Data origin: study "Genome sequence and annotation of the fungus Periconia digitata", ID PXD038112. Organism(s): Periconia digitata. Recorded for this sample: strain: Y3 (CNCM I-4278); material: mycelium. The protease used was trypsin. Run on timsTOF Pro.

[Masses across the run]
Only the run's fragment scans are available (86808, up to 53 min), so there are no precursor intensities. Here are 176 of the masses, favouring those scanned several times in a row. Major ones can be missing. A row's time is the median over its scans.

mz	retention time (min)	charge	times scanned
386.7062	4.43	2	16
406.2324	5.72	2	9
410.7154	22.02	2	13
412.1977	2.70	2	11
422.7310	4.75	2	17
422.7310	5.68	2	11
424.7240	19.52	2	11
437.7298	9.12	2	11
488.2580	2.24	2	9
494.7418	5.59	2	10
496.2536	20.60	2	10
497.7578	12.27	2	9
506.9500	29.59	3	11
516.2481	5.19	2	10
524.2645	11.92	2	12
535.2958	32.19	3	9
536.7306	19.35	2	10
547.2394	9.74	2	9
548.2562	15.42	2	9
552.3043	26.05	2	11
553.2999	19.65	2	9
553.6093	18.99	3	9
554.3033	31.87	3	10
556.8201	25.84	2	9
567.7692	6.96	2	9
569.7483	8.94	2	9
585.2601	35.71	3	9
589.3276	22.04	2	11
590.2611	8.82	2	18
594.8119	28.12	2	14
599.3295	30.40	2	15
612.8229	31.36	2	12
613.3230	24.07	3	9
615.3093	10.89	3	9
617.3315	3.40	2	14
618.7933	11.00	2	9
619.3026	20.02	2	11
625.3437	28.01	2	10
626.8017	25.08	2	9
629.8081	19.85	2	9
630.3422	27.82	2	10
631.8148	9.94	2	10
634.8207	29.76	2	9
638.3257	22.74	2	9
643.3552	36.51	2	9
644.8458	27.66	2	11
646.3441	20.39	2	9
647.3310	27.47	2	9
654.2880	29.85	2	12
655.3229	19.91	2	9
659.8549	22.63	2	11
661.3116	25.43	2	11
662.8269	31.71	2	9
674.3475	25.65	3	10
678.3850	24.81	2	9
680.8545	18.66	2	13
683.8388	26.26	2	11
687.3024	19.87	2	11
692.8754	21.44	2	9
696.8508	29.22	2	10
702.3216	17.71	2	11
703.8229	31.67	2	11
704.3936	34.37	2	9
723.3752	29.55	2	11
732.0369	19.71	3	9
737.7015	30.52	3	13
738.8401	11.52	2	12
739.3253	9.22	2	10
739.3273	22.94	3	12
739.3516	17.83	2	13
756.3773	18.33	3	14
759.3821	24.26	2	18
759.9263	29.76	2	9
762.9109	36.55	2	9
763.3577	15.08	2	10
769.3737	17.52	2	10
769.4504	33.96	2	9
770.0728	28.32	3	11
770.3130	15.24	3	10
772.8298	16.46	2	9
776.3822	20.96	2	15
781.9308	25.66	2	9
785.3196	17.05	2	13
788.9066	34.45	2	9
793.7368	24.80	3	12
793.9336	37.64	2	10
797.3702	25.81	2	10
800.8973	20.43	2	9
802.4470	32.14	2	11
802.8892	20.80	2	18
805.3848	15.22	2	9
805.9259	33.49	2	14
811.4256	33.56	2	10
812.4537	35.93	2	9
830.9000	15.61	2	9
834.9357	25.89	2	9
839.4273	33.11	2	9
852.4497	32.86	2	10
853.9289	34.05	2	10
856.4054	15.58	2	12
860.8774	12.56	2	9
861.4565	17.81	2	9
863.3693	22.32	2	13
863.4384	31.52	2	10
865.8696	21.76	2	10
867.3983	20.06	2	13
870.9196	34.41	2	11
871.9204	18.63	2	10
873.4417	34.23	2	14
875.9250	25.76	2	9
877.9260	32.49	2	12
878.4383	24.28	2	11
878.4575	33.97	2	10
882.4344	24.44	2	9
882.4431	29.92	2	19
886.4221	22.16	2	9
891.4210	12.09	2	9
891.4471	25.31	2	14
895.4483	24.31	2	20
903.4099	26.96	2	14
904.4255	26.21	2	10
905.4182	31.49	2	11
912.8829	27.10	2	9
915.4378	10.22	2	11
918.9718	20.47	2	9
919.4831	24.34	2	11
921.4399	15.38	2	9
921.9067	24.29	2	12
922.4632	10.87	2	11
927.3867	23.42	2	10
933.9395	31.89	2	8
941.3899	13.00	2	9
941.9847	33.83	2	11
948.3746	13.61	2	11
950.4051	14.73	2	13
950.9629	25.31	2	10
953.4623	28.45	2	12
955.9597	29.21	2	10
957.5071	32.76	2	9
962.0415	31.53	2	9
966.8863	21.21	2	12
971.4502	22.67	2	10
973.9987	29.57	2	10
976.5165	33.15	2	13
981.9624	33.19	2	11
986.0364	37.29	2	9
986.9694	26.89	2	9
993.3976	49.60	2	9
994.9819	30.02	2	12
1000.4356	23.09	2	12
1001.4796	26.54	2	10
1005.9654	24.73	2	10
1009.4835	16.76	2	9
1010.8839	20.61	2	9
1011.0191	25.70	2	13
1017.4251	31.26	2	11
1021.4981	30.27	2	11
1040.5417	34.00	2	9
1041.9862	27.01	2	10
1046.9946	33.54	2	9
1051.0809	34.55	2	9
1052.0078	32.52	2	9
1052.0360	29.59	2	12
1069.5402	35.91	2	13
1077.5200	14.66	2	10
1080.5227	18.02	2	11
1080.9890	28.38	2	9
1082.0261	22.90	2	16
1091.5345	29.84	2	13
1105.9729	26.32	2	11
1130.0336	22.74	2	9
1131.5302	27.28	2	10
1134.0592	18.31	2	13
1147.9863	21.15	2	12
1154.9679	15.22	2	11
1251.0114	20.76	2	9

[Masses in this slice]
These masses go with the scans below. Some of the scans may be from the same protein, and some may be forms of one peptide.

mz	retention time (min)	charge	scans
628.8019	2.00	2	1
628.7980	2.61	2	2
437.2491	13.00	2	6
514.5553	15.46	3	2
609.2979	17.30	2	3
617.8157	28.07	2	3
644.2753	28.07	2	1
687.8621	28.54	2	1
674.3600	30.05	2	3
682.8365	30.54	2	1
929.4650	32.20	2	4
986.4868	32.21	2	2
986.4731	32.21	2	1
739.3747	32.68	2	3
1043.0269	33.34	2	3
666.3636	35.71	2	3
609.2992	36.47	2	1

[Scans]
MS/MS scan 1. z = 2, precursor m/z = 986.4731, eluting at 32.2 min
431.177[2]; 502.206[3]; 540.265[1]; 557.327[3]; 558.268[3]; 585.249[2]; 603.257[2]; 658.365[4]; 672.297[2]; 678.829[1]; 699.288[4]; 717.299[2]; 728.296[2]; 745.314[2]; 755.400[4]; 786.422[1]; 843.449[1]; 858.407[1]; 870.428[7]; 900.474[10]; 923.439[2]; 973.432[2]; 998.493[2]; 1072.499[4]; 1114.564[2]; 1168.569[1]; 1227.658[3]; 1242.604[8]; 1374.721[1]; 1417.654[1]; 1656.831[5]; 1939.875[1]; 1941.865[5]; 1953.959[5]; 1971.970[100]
Peak identities:
y5+: 557.33
y6+: 658.37
y8+: 786.42
y9+: 843.45
y10+: 900.47
y12+: 1114.56
y13+: 1227.66
y14+: 1374.72
y17+: 1656.83
b8+: 745.31
b9+: 858.41
b10+: 973.43
b11+: 1072.50
b8-NH3+: 728.30
precursor+: 1971.97
Proposed sequence: NGGSPANFLDVGGGATPEAIK
Probability: 90%
Protein: Succinate--CoA ligase [ADP-forming] subunit beta, mitochondrial (PDIGIT_LOCUS13543, A0A9W4UTC5)

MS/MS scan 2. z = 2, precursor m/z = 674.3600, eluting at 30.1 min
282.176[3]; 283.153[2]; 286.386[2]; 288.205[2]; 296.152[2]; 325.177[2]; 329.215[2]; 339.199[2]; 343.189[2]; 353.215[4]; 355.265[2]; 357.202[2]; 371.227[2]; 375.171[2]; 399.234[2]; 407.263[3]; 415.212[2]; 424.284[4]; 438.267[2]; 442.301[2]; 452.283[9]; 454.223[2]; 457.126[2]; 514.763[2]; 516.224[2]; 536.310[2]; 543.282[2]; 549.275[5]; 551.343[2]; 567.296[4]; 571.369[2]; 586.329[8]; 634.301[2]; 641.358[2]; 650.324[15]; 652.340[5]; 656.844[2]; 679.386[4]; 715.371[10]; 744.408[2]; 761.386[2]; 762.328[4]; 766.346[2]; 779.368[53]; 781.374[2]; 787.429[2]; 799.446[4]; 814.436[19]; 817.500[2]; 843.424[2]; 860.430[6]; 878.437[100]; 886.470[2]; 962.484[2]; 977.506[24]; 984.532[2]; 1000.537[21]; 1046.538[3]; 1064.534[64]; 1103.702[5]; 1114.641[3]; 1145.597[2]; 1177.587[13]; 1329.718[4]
Peak identities:
y2+: 288.21
y4+: 549.28
y5+: 650.32
y6+: 779.37
y7+: 878.44
y8+: 977.51
y9+: 1064.53
b4+: 371.23
b8+: 799.45
y5-CH4SO+: 586.33
y6-CH4SO+: 715.37
y6-NH3+: 762.33
y7-CH4SO+: 814.44
y7-H2O+: 860.43
y9-CH4SO+: 1000.54
y9-H2O+: 1046.54
b4-H2O+: 353.22
b5-H2O+: 452.28
b6-H2O+: 551.34
internal-M[+15.9949]NL: 375.17
Proposed sequence: GLISVVETM[+15.9949]NLR
Probability: 99%
Protein: Succinate--CoA ligase [ADP-forming] subunit beta, mitochondrial (PDIGIT_LOCUS13543, A0A9W4UTC5)

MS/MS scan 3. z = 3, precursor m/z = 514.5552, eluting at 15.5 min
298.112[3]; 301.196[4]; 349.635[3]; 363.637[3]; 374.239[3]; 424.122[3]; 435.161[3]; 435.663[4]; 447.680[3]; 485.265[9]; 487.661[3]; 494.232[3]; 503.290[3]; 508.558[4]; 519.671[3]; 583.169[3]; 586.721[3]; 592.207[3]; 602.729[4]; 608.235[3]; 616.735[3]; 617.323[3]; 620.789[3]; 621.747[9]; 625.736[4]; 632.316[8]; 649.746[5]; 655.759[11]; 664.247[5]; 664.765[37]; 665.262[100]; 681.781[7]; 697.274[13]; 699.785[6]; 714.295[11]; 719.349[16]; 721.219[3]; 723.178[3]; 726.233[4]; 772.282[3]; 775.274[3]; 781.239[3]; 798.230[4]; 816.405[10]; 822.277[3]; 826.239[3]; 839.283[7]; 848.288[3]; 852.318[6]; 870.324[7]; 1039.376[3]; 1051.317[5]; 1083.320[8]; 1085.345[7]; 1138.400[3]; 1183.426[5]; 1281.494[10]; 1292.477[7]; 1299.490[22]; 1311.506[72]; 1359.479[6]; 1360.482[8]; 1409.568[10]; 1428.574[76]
Peak identities: nothing assigned
Proposed sequence: none found

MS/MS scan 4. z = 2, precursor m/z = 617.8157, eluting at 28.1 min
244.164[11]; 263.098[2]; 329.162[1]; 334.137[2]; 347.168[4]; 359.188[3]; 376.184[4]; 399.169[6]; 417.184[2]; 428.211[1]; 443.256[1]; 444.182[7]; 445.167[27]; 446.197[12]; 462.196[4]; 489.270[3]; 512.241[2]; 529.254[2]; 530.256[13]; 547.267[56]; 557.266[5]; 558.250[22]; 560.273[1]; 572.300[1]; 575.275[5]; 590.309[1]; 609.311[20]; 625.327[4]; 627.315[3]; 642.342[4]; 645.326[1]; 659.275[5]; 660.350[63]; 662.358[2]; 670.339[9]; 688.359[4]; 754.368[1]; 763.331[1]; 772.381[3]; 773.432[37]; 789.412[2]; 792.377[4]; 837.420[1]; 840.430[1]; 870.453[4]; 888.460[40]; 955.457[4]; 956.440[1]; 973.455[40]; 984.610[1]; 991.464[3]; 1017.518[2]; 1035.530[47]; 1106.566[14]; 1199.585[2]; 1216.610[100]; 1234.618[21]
Peak identities:
y2+: 244.16
y3+: 359.19
y5+: 547.27
y6+: 660.35
y7+: 773.43
y8+: 888.46
y9+: 1035.53
y10+: 1106.57
b3+: 347.17
b4+: 462.20
b5+: 575.28
b6+: 688.36
b7+: 789.41
b9+: 991.46
y4-H2O+: 428.21
y5-H2O+: 529.25
y6-H2O+: 642.34
y8-H2O+: 870.45
y9-H2O+: 1017.52
b3-H2O+: 329.16
b4-H2O+: 444.18
b4-NH3+: 445.17
b5-H2O+: 557.27
b5-NH3+: 558.25
b7-NH3+: 772.38
b9-H2O+: 973.46
precursor+: 1234.62
internal-FD: 263.10
internal-AFD: 334.14
internal-FDL: 376.18
internal-FDLI: 489.27
Proposed sequence: QAFDLITSDPK
Probability: 99%
Protein: Succinate--CoA ligase [ADP-forming] subunit beta, mitochondrial (PDIGIT_LOCUS13543, A0A9W4UTC5)

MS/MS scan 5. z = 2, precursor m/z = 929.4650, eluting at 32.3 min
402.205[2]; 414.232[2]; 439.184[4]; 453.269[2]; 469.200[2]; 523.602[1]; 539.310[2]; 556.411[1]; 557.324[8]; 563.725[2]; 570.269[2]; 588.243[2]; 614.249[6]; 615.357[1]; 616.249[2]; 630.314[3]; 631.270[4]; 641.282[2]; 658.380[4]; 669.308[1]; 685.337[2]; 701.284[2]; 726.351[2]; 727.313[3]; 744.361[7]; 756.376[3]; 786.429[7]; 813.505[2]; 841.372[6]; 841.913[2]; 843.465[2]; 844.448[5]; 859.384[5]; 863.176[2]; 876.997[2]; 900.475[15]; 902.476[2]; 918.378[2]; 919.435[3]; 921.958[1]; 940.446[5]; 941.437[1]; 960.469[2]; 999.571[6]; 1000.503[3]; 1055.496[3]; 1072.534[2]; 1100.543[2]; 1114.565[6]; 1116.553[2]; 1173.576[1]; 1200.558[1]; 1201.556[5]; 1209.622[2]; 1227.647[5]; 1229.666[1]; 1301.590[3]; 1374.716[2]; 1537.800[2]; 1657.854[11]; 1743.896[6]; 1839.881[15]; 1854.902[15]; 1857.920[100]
Compared with scan 1, the neutral mass is about 114.02 Da lighter. Shared peaks include scan 1's y5+, y6+, y8+, y9+, y10+, y12+, y13+ and y14+.
Peak identities:
y5+: 557.32
y6+: 658.38
y8+: 786.43
y9+: 843.47
y10+: 900.48
y12+: 1114.57
y13+: 1227.65
y14+: 1374.72
y18+: 1743.90
b7+: 631.27
b8+: 744.36
b9+: 859.38
b14+: 1200.56
b15+: 1301.59
y5-H2O+: 539.31
y13-H2O+: 1209.62
b7-NH3+: 614.25
b8-H2O+: 726.35
b9-H2O+: 841.37
b10-H2O+: 940.45
b10-NH3+: 941.44
precursor+: 1857.92
Proposed sequence: GGSPANFLDVGGGATPEAIK
Probability: 99%
Protein: Succinate--CoA ligase [ADP-forming] subunit beta, mitochondrial (PDIGIT_LOCUS13543, A0A9W4UTC5)

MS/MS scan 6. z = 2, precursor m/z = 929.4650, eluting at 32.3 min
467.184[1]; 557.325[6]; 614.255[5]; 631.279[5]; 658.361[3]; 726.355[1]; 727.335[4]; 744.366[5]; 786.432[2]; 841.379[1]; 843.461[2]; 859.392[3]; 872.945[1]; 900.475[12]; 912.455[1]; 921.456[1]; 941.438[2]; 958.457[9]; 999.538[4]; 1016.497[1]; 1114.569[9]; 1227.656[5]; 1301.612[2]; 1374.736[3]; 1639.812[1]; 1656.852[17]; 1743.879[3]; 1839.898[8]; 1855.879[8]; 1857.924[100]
The same precursor as scan 5 and at about the same time. Recurring here: scan 5's y5+, y8+, y9+, y10+, y12+, y13+, y14+ and y18+.
Peak identities:
y5+: 557.33
y8+: 786.43
y9+: 843.46
y10+: 900.48
y11+: 999.54
y12+: 1114.57
y13+: 1227.66
y14+: 1374.74
y17+: 1656.85
y18+: 1743.88
b7+: 631.28
b8+: 744.37
b9+: 859.39
b10+: 958.46
b15+: 1301.61
y17-NH3+: 1639.81
b6-NH3+: 467.18
b7-NH3+: 614.26
b8-H2O+: 726.36
b8-NH3+: 727.34
b9-H2O+: 841.38
b10-NH3+: 941.44
precursor+: 1857.92
Proposed sequence: GGSPANFLDVGGGATPEAIK
Probability: 99%
Protein: Succinate--CoA ligase [ADP-forming] subunit beta, mitochondrial (PDIGIT_LOCUS13543, A0A9W4UTC5)

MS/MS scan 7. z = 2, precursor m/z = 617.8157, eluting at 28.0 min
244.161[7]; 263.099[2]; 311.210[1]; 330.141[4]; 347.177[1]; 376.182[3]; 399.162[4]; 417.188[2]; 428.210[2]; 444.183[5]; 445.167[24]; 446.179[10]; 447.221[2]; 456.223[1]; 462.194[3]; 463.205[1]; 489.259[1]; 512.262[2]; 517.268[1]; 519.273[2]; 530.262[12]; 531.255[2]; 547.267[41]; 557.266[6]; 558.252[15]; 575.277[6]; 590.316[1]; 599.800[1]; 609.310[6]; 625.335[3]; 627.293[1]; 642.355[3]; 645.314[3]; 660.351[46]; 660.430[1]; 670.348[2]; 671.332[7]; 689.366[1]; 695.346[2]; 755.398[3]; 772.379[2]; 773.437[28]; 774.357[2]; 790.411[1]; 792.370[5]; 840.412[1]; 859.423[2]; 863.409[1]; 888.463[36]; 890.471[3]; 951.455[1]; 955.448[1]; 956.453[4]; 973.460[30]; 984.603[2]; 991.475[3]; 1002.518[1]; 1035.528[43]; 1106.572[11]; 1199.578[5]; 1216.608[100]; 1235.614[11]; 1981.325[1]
The same precursor as scan 4 and at about the same time. Recurring here: scan 4's b9+, y2+, y5+, y6+, y7+, y8+, y9+ and y10+.
Peak identities:
y2+: 244.16
y5+: 547.27
y6+: 660.35
y7+: 773.44
y8+: 888.46
y9+: 1035.53
y10+: 1106.57
b4+: 462.19
b5+: 575.28
b9+: 991.48
y4-H2O+: 428.21
b3-NH3+: 330.14
b4-H2O+: 444.18
b4-NH3+: 445.17
b5-H2O+: 557.27
b5-NH3+: 558.25
b6-H2O+: 670.35
b6-NH3+: 671.33
b7-NH3+: 772.38
b8-NH3+: 859.42
b9-H2O+: 973.46
precursor-NH3++: 609.31
internal-FD: 263.10
internal-FDL: 376.18
internal-AFDL: 447.22
Proposed sequence: QAFDLITSDPK
Probability: 99%
Protein: Succinate--CoA ligase [ADP-forming] subunit beta, mitochondrial (PDIGIT_LOCUS13543, A0A9W4UTC5)

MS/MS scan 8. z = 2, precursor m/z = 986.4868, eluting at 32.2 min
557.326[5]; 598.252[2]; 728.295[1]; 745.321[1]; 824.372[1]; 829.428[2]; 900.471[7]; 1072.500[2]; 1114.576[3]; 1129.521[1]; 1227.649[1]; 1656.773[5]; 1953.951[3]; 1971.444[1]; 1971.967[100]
Same precursor as scan 1 and at about the same time. Shared peaks include that scan's b8+, b11+, y5+, y10+, y12+ and y13+.
Peak identities:
y5+: 557.33
y10+: 900.47
y12+: 1114.58
y13+: 1227.65
b7+: 598.25
b8+: 745.32
b11+: 1072.50
b12+: 1129.52
b8-NH3+: 728.30
precursor+: 1971.97
Proposed sequence: NGGSPANFLDVGGGATPEAIK
Probability: 90%
Protein: Succinate--CoA ligase [ADP-forming] subunit beta, mitochondrial (PDIGIT_LOCUS13543, A0A9W4UTC5)

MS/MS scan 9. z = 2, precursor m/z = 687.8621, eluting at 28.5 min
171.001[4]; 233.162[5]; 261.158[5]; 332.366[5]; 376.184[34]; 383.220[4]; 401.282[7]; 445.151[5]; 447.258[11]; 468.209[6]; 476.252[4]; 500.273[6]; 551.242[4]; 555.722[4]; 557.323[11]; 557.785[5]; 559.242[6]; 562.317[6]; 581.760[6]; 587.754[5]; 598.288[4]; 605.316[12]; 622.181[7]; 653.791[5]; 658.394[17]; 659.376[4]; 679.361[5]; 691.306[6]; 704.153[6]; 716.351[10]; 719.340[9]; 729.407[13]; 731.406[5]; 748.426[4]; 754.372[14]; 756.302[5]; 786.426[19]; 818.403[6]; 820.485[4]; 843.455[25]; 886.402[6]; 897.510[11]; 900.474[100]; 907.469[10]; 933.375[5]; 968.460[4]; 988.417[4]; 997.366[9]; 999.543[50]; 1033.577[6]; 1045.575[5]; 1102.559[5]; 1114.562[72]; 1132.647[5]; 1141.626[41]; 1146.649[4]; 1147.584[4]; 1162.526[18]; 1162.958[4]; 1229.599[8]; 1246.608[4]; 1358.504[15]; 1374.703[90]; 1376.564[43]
Relative to scan 5, this peptide measures about 483.21 Da lighter. Recurring here: that scan's y5+, y8+, y9+, y10+ and y12+. Shifted by that mass: scan 5's b8+ to 261.16 (b2+ here), b9+ to 376.18 (b3+ here), b15+ to 818.40 (b9+ here).
Peak identities:
y5+: 557.32
y7+: 729.41
y8+: 786.43
y9+: 843.46
y10+: 900.47
y11+: 999.54
y11++: 500.27
y12+: 1114.56
y12++: 557.79
b2+: 261.16
b3+: 376.18
b9+: 818.40
y13-H2O++: 605.32
a2+: 233.16
precursor-NH3++: 679.36
Proposed sequence: FLDVGGGATPEAIK
Probability: 99%
Protein: Succinate--CoA ligase [ADP-forming] subunit beta, mitochondrial (PDIGIT_LOCUS13543, A0A9W4UTC5)

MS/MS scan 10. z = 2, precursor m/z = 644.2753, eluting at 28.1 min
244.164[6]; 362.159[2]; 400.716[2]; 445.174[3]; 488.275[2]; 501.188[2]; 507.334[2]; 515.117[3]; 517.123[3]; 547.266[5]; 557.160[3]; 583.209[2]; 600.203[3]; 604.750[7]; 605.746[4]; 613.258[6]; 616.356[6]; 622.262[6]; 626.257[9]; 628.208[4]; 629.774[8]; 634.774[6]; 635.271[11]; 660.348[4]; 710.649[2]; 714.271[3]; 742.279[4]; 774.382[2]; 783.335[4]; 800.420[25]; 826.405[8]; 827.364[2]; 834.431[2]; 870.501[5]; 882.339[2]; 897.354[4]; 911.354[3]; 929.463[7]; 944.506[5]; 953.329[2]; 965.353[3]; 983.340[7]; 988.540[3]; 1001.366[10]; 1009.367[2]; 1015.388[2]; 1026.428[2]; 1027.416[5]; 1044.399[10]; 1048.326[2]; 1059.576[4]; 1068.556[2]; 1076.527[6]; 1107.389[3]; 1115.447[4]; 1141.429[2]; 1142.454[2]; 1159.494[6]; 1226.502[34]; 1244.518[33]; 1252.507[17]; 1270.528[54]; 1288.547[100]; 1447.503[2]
Peak identities:
y2+: 244.16
y5+: 547.27
y6+: 660.35
y10+: 1159.49
b4+: 515.12
b9+: 1044.40
b10+: 1141.43
y10-NH3+: 1142.45
b8-H2O+: 911.35
precursor-H2O++: 635.27
Proposed sequence: QAFDLITSDPK with an iron(III) ion in place of three protons (+52.911 Da); the site is not settled
Probability: 30%
Protein: Succinate--CoA ligase [ADP-forming] subunit beta, mitochondrial (PDIGIT_LOCUS13543, A0A9W4UTC5), if the peptide is right

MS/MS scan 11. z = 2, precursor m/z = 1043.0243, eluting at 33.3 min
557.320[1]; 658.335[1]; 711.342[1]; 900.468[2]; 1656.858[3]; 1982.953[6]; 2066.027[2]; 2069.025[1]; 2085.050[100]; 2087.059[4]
Relative to scan 8, this peptide measures about 113.07 Da heavier. Recurring here: scan 8's y5+ and y10+. Shifted by that mass: that scan's b7+ to 711.34 (b8+ here).
Peak identities:
y5+: 557.32
y10+: 900.47
y17+: 1656.86
b8+: 711.34
precursor+: 2085.05
Proposed sequence: LNGGSPANFLDVGGGATPEAIK
Probability: 60%
Protein: Succinate--CoA ligase [ADP-forming] subunit beta, mitochondrial (PDIGIT_LOCUS13543, A0A9W4UTC5), if the peptide is right

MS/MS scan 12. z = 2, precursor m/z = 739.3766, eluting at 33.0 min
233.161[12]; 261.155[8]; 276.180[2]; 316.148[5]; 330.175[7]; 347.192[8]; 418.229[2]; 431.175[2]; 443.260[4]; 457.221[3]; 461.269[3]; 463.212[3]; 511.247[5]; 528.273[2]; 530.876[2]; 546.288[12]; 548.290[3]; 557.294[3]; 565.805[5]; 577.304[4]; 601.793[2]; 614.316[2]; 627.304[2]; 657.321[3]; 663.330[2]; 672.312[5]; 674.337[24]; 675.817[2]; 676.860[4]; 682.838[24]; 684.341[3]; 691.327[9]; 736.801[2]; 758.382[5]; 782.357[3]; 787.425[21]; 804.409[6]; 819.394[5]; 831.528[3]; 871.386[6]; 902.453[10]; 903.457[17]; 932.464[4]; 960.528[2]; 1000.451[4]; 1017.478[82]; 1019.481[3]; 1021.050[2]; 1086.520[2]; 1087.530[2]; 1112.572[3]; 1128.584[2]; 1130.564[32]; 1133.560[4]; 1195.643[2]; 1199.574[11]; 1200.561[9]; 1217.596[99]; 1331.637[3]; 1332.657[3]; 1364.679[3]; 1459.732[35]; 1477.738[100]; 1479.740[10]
Peak identities:
y3+: 347.19
y4+: 418.23
y5+: 546.29
y6+: 674.34
y7+: 787.43
y8+: 902.45
y9+: 1017.48
y10+: 1130.56
y11+: 1217.60
y12+: 1364.68
y12++: 682.84
b2+: 261.16
b4+: 461.27
b6+: 691.33
b7+: 804.41
b8+: 932.46
b12+: 1331.64
y5-H2O+: 528.27
y6-NH3+: 657.32
y9-NH3+: 1000.45
y10-H2O+: 1112.57
y11-H2O+: 1199.57
y11-NH3+: 1200.56
b3-H2O+: 330.18
b4-H2O+: 443.26
a2+: 233.16
a6+: 663.33
precursor+: 1477.74
internal-SID: 316.15
internal-SIDD: 431.18
Proposed sequence: IFSIDDLQQAAEK
Probability: 99%
Protein: Succinate--CoA ligase [ADP-forming] subunit beta, mitochondrial (PDIGIT_LOCUS13543, A0A9W4UTC5)

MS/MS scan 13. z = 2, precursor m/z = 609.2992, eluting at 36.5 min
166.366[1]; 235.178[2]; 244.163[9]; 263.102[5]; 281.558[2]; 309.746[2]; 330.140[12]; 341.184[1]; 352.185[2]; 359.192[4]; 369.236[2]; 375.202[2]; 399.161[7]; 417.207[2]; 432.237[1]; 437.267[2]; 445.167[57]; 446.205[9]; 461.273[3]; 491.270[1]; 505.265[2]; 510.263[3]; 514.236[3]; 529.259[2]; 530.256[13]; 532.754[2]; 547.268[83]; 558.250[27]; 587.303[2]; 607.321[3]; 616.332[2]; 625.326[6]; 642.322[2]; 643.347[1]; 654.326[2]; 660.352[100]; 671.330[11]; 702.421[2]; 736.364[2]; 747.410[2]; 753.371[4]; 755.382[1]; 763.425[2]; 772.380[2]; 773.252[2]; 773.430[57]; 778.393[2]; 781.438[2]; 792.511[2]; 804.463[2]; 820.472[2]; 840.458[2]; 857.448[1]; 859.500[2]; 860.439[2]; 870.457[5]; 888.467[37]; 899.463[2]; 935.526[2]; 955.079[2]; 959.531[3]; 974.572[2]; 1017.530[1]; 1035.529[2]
Relative to scan 4, the neutral mass is about 17.03 Da lighter. The peaks in common include that scan's y2+, y3+, y5+, y6+, y7+, y8+ and y9+. Shifted by that mass: scan 4's b3+ to 330.14, b4+ to 445.17, b5+ to 558.25, b6+ to 671.33, b7+ to 772.38.
Peak identities:
y2+: 244.16
y3+: 359.19
y5+: 547.27
y6+: 660.35
y7+: 773.43
y8+: 888.47
y9+: 1035.53
b3+: 330.14
b4+: 445.17
b5+: 558.25
b6+: 671.33
b7+: 772.38
y3-H2O+: 341.18
y5-H2O+: 529.26
y8-H2O+: 870.46
y9-H2O+: 1017.53
a5+: 530.26
internal-FD: 263.10
Proposed sequence: [-17.0265]-QAFDLITSDPK
Probability: 99%
Protein: Succinate--CoA ligase [ADP-forming] subunit beta, mitochondrial (PDIGIT_LOCUS13543, A0A9W4UTC5)

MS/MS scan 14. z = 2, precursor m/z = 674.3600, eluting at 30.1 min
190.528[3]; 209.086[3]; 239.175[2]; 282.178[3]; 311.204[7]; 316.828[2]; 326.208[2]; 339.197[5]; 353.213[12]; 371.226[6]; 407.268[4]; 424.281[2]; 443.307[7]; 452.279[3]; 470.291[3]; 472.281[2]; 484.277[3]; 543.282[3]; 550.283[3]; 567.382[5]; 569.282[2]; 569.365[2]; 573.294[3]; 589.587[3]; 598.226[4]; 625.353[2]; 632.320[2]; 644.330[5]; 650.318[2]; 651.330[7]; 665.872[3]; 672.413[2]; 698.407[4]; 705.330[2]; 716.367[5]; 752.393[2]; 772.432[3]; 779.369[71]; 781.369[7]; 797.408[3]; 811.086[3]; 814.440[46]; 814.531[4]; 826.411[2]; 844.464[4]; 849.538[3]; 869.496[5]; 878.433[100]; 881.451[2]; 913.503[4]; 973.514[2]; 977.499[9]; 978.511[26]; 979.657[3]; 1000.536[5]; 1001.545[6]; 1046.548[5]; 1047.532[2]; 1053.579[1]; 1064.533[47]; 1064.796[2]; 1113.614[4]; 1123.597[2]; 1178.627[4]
The same precursor as scan 2 and at about the same time. The peaks in common include that scan's b4+, y5+, y6+, y7+, y8+ and y9+.
Peak identities:
y5+: 650.32
y6+: 779.37
y7+: 878.43
y8+: 977.50
y9+: 1064.53
b4+: 371.23
b5+: 470.29
b6+: 569.37
b7+: 698.41
y5-H2O+: 632.32
y7-CH4SO+: 814.44
y8-CH4SO+: 913.50
y9-CH4SO+: 1000.54
y9-H2O+: 1046.55
y9-NH3+: 1047.53
y10-CH4SO+: 1113.61
b4-H2O+: 353.21
b5-H2O+: 452.28
y9-CH4SO+ isotope: 1001.55
Proposed sequence: GLISVVETM[+15.9949]NLR
Probability: 90%
Protein: Succinate--CoA ligase [ADP-forming] subunit beta, mitochondrial (PDIGIT_LOCUS13543, A0A9W4UTC5)

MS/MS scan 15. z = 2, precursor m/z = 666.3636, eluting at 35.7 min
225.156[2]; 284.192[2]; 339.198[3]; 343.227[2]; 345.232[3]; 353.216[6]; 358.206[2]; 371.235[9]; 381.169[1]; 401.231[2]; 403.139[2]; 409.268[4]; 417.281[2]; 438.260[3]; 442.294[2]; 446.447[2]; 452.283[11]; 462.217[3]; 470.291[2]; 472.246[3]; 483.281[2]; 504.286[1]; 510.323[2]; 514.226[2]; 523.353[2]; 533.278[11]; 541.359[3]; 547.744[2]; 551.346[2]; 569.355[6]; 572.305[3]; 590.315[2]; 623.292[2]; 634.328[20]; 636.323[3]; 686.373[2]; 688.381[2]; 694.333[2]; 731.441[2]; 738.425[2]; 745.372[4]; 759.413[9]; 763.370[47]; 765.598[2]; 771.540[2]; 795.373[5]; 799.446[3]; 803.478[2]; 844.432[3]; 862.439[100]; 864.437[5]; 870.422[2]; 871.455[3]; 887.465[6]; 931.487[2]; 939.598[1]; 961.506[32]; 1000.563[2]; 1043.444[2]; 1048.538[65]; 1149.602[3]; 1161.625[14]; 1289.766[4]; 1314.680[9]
Relative to scan 2, the neutral mass is about 15.99 Da lighter. The peaks in common include that scan's b4+ and b8+. Shifted by that mass: that scan's y4+ to 533.28, y5+ to 634.33, y6+ to 763.37, y7+ to 862.44, y8+ to 961.51.
Peak identities:
y4+: 533.28
y5+: 634.33
y6+: 763.37
y7+: 862.44
y8+: 961.51
y9+: 1048.54
y10+: 1161.63
b3+: 284.19
b4+: 371.24
b5+: 470.29
b6+: 569.36
b8+: 799.45
y6-H2O+: 745.37
y7-H2O+: 844.43
y8-H2O++: 472.25
y10-H2O++: 572.31
b4-H2O+: 353.22
b5-H2O+: 452.28
b6-H2O+: 551.35
Proposed sequence: GLISVVETMNLR
Probability: 99%
Protein: Succinate--CoA ligase [ADP-forming] subunit beta, mitochondrial (PDIGIT_LOCUS13543, A0A9W4UTC5)

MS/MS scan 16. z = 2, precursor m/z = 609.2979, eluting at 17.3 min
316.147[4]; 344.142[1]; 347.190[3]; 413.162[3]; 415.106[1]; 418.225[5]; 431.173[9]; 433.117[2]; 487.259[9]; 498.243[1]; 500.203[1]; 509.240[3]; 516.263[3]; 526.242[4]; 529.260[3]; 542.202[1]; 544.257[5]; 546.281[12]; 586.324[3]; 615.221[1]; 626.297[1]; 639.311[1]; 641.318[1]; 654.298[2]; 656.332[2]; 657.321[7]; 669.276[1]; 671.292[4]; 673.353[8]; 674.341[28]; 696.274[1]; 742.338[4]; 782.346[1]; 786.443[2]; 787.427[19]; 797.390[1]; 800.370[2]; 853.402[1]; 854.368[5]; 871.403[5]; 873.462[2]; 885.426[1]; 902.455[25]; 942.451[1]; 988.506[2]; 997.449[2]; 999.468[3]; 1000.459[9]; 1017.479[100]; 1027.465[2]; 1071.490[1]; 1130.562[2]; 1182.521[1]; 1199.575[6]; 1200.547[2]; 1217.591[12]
Relative to scan 12, this peptide measures about 260.16 Da lighter. Shared peaks include scan 12's y3+, y4+, y5+, y6+, y7+, y8+, y9+ and y10+. Shifted by that mass: scan 12's b6+ to 431.17 (b4+ here), b7+ to 544.26 (b5+ here), b12+ to 1071.49 (b10+ here).
Peak identities:
y3+: 347.19
y4+: 418.23
y5+: 546.28
y6+: 674.34
y7+: 787.43
y8+: 902.46
y9+: 1017.48
y9++: 509.24
y10+: 1130.56
b3+: 316.15
b4+: 431.17
b5+: 544.26
b7+: 800.37
b8+: 871.40
b9+: 942.45
b10+: 1071.49
y5-NH3+: 529.26
y6-H2O+: 656.33
y6-NH3+: 657.32
y8-NH3+: 885.43
y9-H2O+: 999.47
y9-NH3+: 1000.46
b4-H2O+: 413.16
b5-H2O+: 526.24
b6-H2O+: 654.30
b8-H2O+: 853.40
b8-NH3+: 854.37
a5+: 516.26
precursor+: 1217.59
internal-IDD: 344.14
Proposed sequence: SIDDLQQAAEK
Probability: 99%
Protein: Succinate--CoA ligase [ADP-forming] subunit beta, mitochondrial (PDIGIT_LOCUS13543, A0A9W4UTC5)

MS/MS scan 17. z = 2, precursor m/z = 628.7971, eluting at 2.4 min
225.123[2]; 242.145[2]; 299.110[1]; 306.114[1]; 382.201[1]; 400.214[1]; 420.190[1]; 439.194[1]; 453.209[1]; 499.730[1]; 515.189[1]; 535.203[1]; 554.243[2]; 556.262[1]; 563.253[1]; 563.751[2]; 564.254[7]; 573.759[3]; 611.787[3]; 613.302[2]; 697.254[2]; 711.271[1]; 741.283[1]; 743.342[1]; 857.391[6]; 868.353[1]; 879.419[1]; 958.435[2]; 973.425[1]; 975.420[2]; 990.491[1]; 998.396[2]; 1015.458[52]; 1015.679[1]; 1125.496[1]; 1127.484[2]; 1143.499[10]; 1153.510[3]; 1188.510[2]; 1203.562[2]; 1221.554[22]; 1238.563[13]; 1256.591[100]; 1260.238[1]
Peak identities:
y6+: 743.34
y7+: 857.39
y8+: 958.44
y9+: 1015.46
y10+: 1143.50
b2+: 242.15
b4+: 400.21
b9+: 973.43
y7-H2O++: 420.19
y9-NH3++: 499.73
y10-H2O+: 1125.50
y10-H2O++: 563.25
y10-NH3++: 563.75
b2-NH3+: 225.12
b4-H2O+: 382.20
precursor+: 1256.59
Proposed sequence: LQGTNMEQAHK
Probability: 99%
Protein: Succinate--CoA ligase [ADP-forming] subunit beta, mitochondrial (PDIGIT_LOCUS13543, A0A9W4UTC5)

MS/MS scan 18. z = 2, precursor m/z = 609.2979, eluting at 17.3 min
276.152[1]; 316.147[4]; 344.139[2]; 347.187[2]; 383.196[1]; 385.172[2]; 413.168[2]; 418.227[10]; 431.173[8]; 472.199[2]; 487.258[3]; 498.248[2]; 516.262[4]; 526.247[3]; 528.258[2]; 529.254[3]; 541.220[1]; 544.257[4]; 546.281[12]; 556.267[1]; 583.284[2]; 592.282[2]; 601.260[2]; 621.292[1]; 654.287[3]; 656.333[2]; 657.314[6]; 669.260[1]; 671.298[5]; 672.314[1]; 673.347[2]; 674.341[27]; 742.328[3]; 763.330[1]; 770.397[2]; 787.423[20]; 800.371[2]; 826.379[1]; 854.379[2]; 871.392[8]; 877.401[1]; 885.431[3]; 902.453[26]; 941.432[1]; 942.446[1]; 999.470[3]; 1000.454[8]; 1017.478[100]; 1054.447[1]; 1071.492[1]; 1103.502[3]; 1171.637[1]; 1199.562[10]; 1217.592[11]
The same precursor as scan 16 and at about the same time. The peaks in common include that scan's b10+, y3+, y4+, y5+, y6+, y7+, y8+ and y9+.
Peak identities:
y2+: 276.15
y3+: 347.19
y4+: 418.23
y5+: 546.28
y6+: 674.34
y7+: 787.42
y8+: 902.45
y9+: 1017.48
b3+: 316.15
b4+: 431.17
b5+: 544.26
b6+: 672.31
b7+: 800.37
b9+: 942.45
b10+: 1071.49
y5-NH3+: 529.25
y6-H2O+: 656.33
y6-NH3+: 657.31
y7-NH3+: 770.40
y8-NH3+: 885.43
y9-H2O+: 999.47
y9-NH3+: 1000.45
b4-H2O+: 413.17
b5-H2O+: 526.25
b8-NH3+: 854.38
a5+: 516.26
precursor+: 1217.59
internal-DDLQ: 472.20
Proposed sequence: SIDDLQQAAEK
Probability: 99%
Protein: Succinate--CoA ligase [ADP-forming] subunit beta, mitochondrial (PDIGIT_LOCUS13543, A0A9W4UTC5)

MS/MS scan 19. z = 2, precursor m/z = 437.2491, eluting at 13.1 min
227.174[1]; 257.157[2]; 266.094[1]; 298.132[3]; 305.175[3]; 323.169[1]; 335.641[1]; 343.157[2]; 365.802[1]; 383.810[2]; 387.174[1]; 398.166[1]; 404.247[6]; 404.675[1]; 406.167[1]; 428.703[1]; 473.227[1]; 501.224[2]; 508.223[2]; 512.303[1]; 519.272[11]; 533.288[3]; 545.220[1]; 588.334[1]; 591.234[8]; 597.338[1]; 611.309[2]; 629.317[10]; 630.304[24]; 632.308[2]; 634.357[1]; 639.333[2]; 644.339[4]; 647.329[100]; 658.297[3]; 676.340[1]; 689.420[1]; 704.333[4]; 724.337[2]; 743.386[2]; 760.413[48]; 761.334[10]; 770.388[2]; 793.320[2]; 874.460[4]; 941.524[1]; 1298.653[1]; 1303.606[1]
Peak identities:
y4+: 404.25
y5+: 519.27
y6+: 647.33
y7+: 760.41
b2+: 227.17
y6-H2O+: 629.32
y6-NH3+: 630.30
y7-NH3+: 743.39
internal-QDV: 343.16
Proposed sequence: LLQDVASK
Probability: 85%

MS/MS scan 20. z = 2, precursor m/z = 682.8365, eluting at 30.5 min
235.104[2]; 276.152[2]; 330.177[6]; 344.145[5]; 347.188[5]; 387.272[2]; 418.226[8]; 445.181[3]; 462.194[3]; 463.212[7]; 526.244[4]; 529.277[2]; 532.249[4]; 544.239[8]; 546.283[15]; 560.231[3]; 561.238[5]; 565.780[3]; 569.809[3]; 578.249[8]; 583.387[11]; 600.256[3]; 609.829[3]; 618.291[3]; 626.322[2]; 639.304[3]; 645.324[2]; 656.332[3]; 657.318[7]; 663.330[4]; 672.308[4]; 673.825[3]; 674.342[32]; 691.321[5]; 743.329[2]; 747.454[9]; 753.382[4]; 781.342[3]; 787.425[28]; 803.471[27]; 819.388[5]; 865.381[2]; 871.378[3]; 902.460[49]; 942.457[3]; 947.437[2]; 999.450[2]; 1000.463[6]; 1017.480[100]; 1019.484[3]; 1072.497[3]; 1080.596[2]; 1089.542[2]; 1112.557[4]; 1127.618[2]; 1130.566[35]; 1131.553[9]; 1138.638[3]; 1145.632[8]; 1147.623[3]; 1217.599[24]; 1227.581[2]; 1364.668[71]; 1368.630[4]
Against scan 12, this peptide measures about 113.08 Da lighter. The peaks in common include scan 12's y4+, y5+, y6+, y7+, y8+, y9+, y10+ and y11+. Shifted by that mass: scan 12's b6+ to 578.25 (b5+ here), b7+ to 691.32 (b6+ here), b8+ to 819.39 (b7+ here).
Peak identities:
y2+: 276.15
y3+: 347.19
y4+: 418.23
y5+: 546.28
y6+: 674.34
y7+: 787.43
y8+: 902.46
y9+: 1017.48
y10+: 1130.57
y10++: 565.78
y11+: 1217.60
b2+: 235.10
b4+: 463.21
b5+: 578.25
b6+: 691.32
b7+: 819.39
b8+: 947.44
b10+: 1089.54
y6-H2O+: 656.33
y6-NH3+: 657.32
y9-H2O+: 999.45
y10-H2O+: 1112.56
b3-H2O+: 330.18
b5-H2O+: 560.23
b9-H2O+: 1000.46
b10-NH3+: 1072.50
a6+: 663.33
precursor-H2O++: 673.83
internal-IDD: 344.15
Proposed sequence: FSIDDLQQAAEK
Probability: 99%
Protein: Succinate--CoA ligase [ADP-forming] subunit beta, mitochondrial (PDIGIT_LOCUS13543, A0A9W4UTC5)

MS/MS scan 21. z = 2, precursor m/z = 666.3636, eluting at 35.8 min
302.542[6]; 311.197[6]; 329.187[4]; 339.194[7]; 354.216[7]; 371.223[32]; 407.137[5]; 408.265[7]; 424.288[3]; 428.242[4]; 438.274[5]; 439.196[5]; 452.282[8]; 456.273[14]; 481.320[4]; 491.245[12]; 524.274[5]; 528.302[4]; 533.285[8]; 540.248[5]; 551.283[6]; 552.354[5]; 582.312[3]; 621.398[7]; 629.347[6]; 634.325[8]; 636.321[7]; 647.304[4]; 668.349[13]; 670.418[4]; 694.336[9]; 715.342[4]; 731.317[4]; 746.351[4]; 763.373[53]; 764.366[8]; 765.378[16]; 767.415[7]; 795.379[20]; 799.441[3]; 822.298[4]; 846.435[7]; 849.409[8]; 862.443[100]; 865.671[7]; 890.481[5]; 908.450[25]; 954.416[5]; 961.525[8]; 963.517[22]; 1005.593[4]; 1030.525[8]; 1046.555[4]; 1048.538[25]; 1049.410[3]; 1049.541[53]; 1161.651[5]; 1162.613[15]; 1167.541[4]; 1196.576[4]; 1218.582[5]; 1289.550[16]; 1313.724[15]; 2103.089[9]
The same precursor as scan 15 and at about the same time. Shared peaks include scan 15's b8+, y4+, y5+, y6+, y7+, y8+, y9+ and y10+.
Peak identities:
y4+: 533.29
y5+: 634.33
y6+: 763.37
y7+: 862.44
y8+: 961.53
y9+: 1048.54
y10+: 1161.65
b4+: 371.22
b8+: 799.44
y6-NH3+: 746.35
y9-H2O+: 1030.53
y11-NH3++: 629.35
b5-H2O+: 452.28
Proposed sequence: GLISVVETMNLR
Probability: 99%
Protein: Succinate--CoA ligase [ADP-forming] subunit beta, mitochondrial (PDIGIT_LOCUS13543, A0A9W4UTC5)

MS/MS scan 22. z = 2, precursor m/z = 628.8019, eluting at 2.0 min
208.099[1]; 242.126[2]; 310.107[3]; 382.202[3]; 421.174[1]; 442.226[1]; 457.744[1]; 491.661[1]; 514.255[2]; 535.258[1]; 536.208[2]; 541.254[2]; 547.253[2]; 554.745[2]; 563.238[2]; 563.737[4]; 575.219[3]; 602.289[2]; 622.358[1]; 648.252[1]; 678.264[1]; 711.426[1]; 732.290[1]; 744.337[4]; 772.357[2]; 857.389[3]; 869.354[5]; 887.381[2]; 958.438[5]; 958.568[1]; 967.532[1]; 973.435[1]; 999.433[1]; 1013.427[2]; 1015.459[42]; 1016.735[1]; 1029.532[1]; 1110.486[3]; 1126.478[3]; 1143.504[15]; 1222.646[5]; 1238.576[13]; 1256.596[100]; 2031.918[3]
Same precursor as scan 17 and at about the same time. Recurring here: scan 17's b9+, y7+, y8+, y9+ and y10+.
Peak identities:
y7+: 857.39
y8+: 958.44
y9+: 1015.46
y10+: 1143.50
b5+: 514.26
b9+: 973.44
b10+: 1110.49
y10-NH3+: 1126.48
b4-H2O+: 382.20
precursor+: 1256.60
Proposed sequence: LQGTNMEQAHK
Probability: 99%
Protein: Succinate--CoA ligase [ADP-forming] subunit beta, mitochondrial (PDIGIT_LOCUS13543, A0A9W4UTC5)

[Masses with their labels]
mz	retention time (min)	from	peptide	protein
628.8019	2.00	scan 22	LQGTNMEQAHK	Succinate--CoA ligase [ADP-forming] subunit beta, mitochondrial (A0A9W4UTC5)
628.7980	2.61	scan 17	LQGTNMEQAHK	Succinate--CoA ligase [ADP-forming] subunit beta, mitochondrial (A0A9W4UTC5)
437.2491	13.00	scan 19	LLQDVASK	-
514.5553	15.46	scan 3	not assigned	-
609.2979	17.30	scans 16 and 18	SIDDLQQAAEK	Succinate--CoA ligase [ADP-forming] subunit beta, mitochondrial (A0A9W4UTC5)
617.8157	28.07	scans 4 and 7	QAFDLITSDPK	Succinate--CoA ligase [ADP-forming] subunit beta, mitochondrial (A0A9W4UTC5)
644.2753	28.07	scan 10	QAFDLITSDPK with an iron(III) ion in place of three protons (+52.911 Da) (unlocalised) (only a guess)	Succinate--CoA ligase [ADP-forming] subunit beta, mitochondrial (A0A9W4UTC5), if the peptide is right
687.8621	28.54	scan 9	FLDVGGGATPEAIK	Succinate--CoA ligase [ADP-forming] subunit beta, mitochondrial (A0A9W4UTC5)
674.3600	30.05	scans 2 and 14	GLISVVETM[+15.9949]NLR	Succinate--CoA ligase [ADP-forming] subunit beta, mitochondrial (A0A9W4UTC5)
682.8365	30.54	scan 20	FSIDDLQQAAEK	Succinate--CoA ligase [ADP-forming] subunit beta, mitochondrial (A0A9W4UTC5)
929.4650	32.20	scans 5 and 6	GGSPANFLDVGGGATPEAIK	Succinate--CoA ligase [ADP-forming] subunit beta, mitochondrial (A0A9W4UTC5)
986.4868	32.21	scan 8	NGGSPANFLDVGGGATPEAIK	Succinate--CoA ligase [ADP-forming] subunit beta, mitochondrial (A0A9W4UTC5)
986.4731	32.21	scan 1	NGGSPANFLDVGGGATPEAIK	Succinate--CoA ligase [ADP-forming] subunit beta, mitochondrial (A0A9W4UTC5)
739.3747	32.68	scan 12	IFSIDDLQQAAEK	Succinate--CoA ligase [ADP-forming] subunit beta, mitochondrial (A0A9W4UTC5)
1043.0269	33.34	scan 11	LNGGSPANFLDVGGGATPEAIK (uncertain)	Succinate--CoA ligase [ADP-forming] subunit beta, mitochondrial (A0A9W4UTC5), if the peptide is right
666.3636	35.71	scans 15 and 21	GLISVVETMNLR	Succinate--CoA ligase [ADP-forming] subunit beta, mitochondrial (A0A9W4UTC5)
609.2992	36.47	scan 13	[-17.0265]-QAFDLITSDPK	Succinate--CoA ligase [ADP-forming] subunit beta, mitochondrial (A0A9W4UTC5)

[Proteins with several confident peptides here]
- Scans 1, 2, 4, 5, 6, 7, 8, 9, 12, 13, 14, 15, 16, 17, 18, 20, 21 and 22: 9 peptides of Succinate--CoA ligase [ADP-forming] subunit beta, mitochondrial (PDIGIT_LOCUS13543, A0A9W4UTC5). These scans cover residues 318-349, 370-381, 388-398 and 407-419 of its 443 residues. Scans 10 and 11 may belong here too.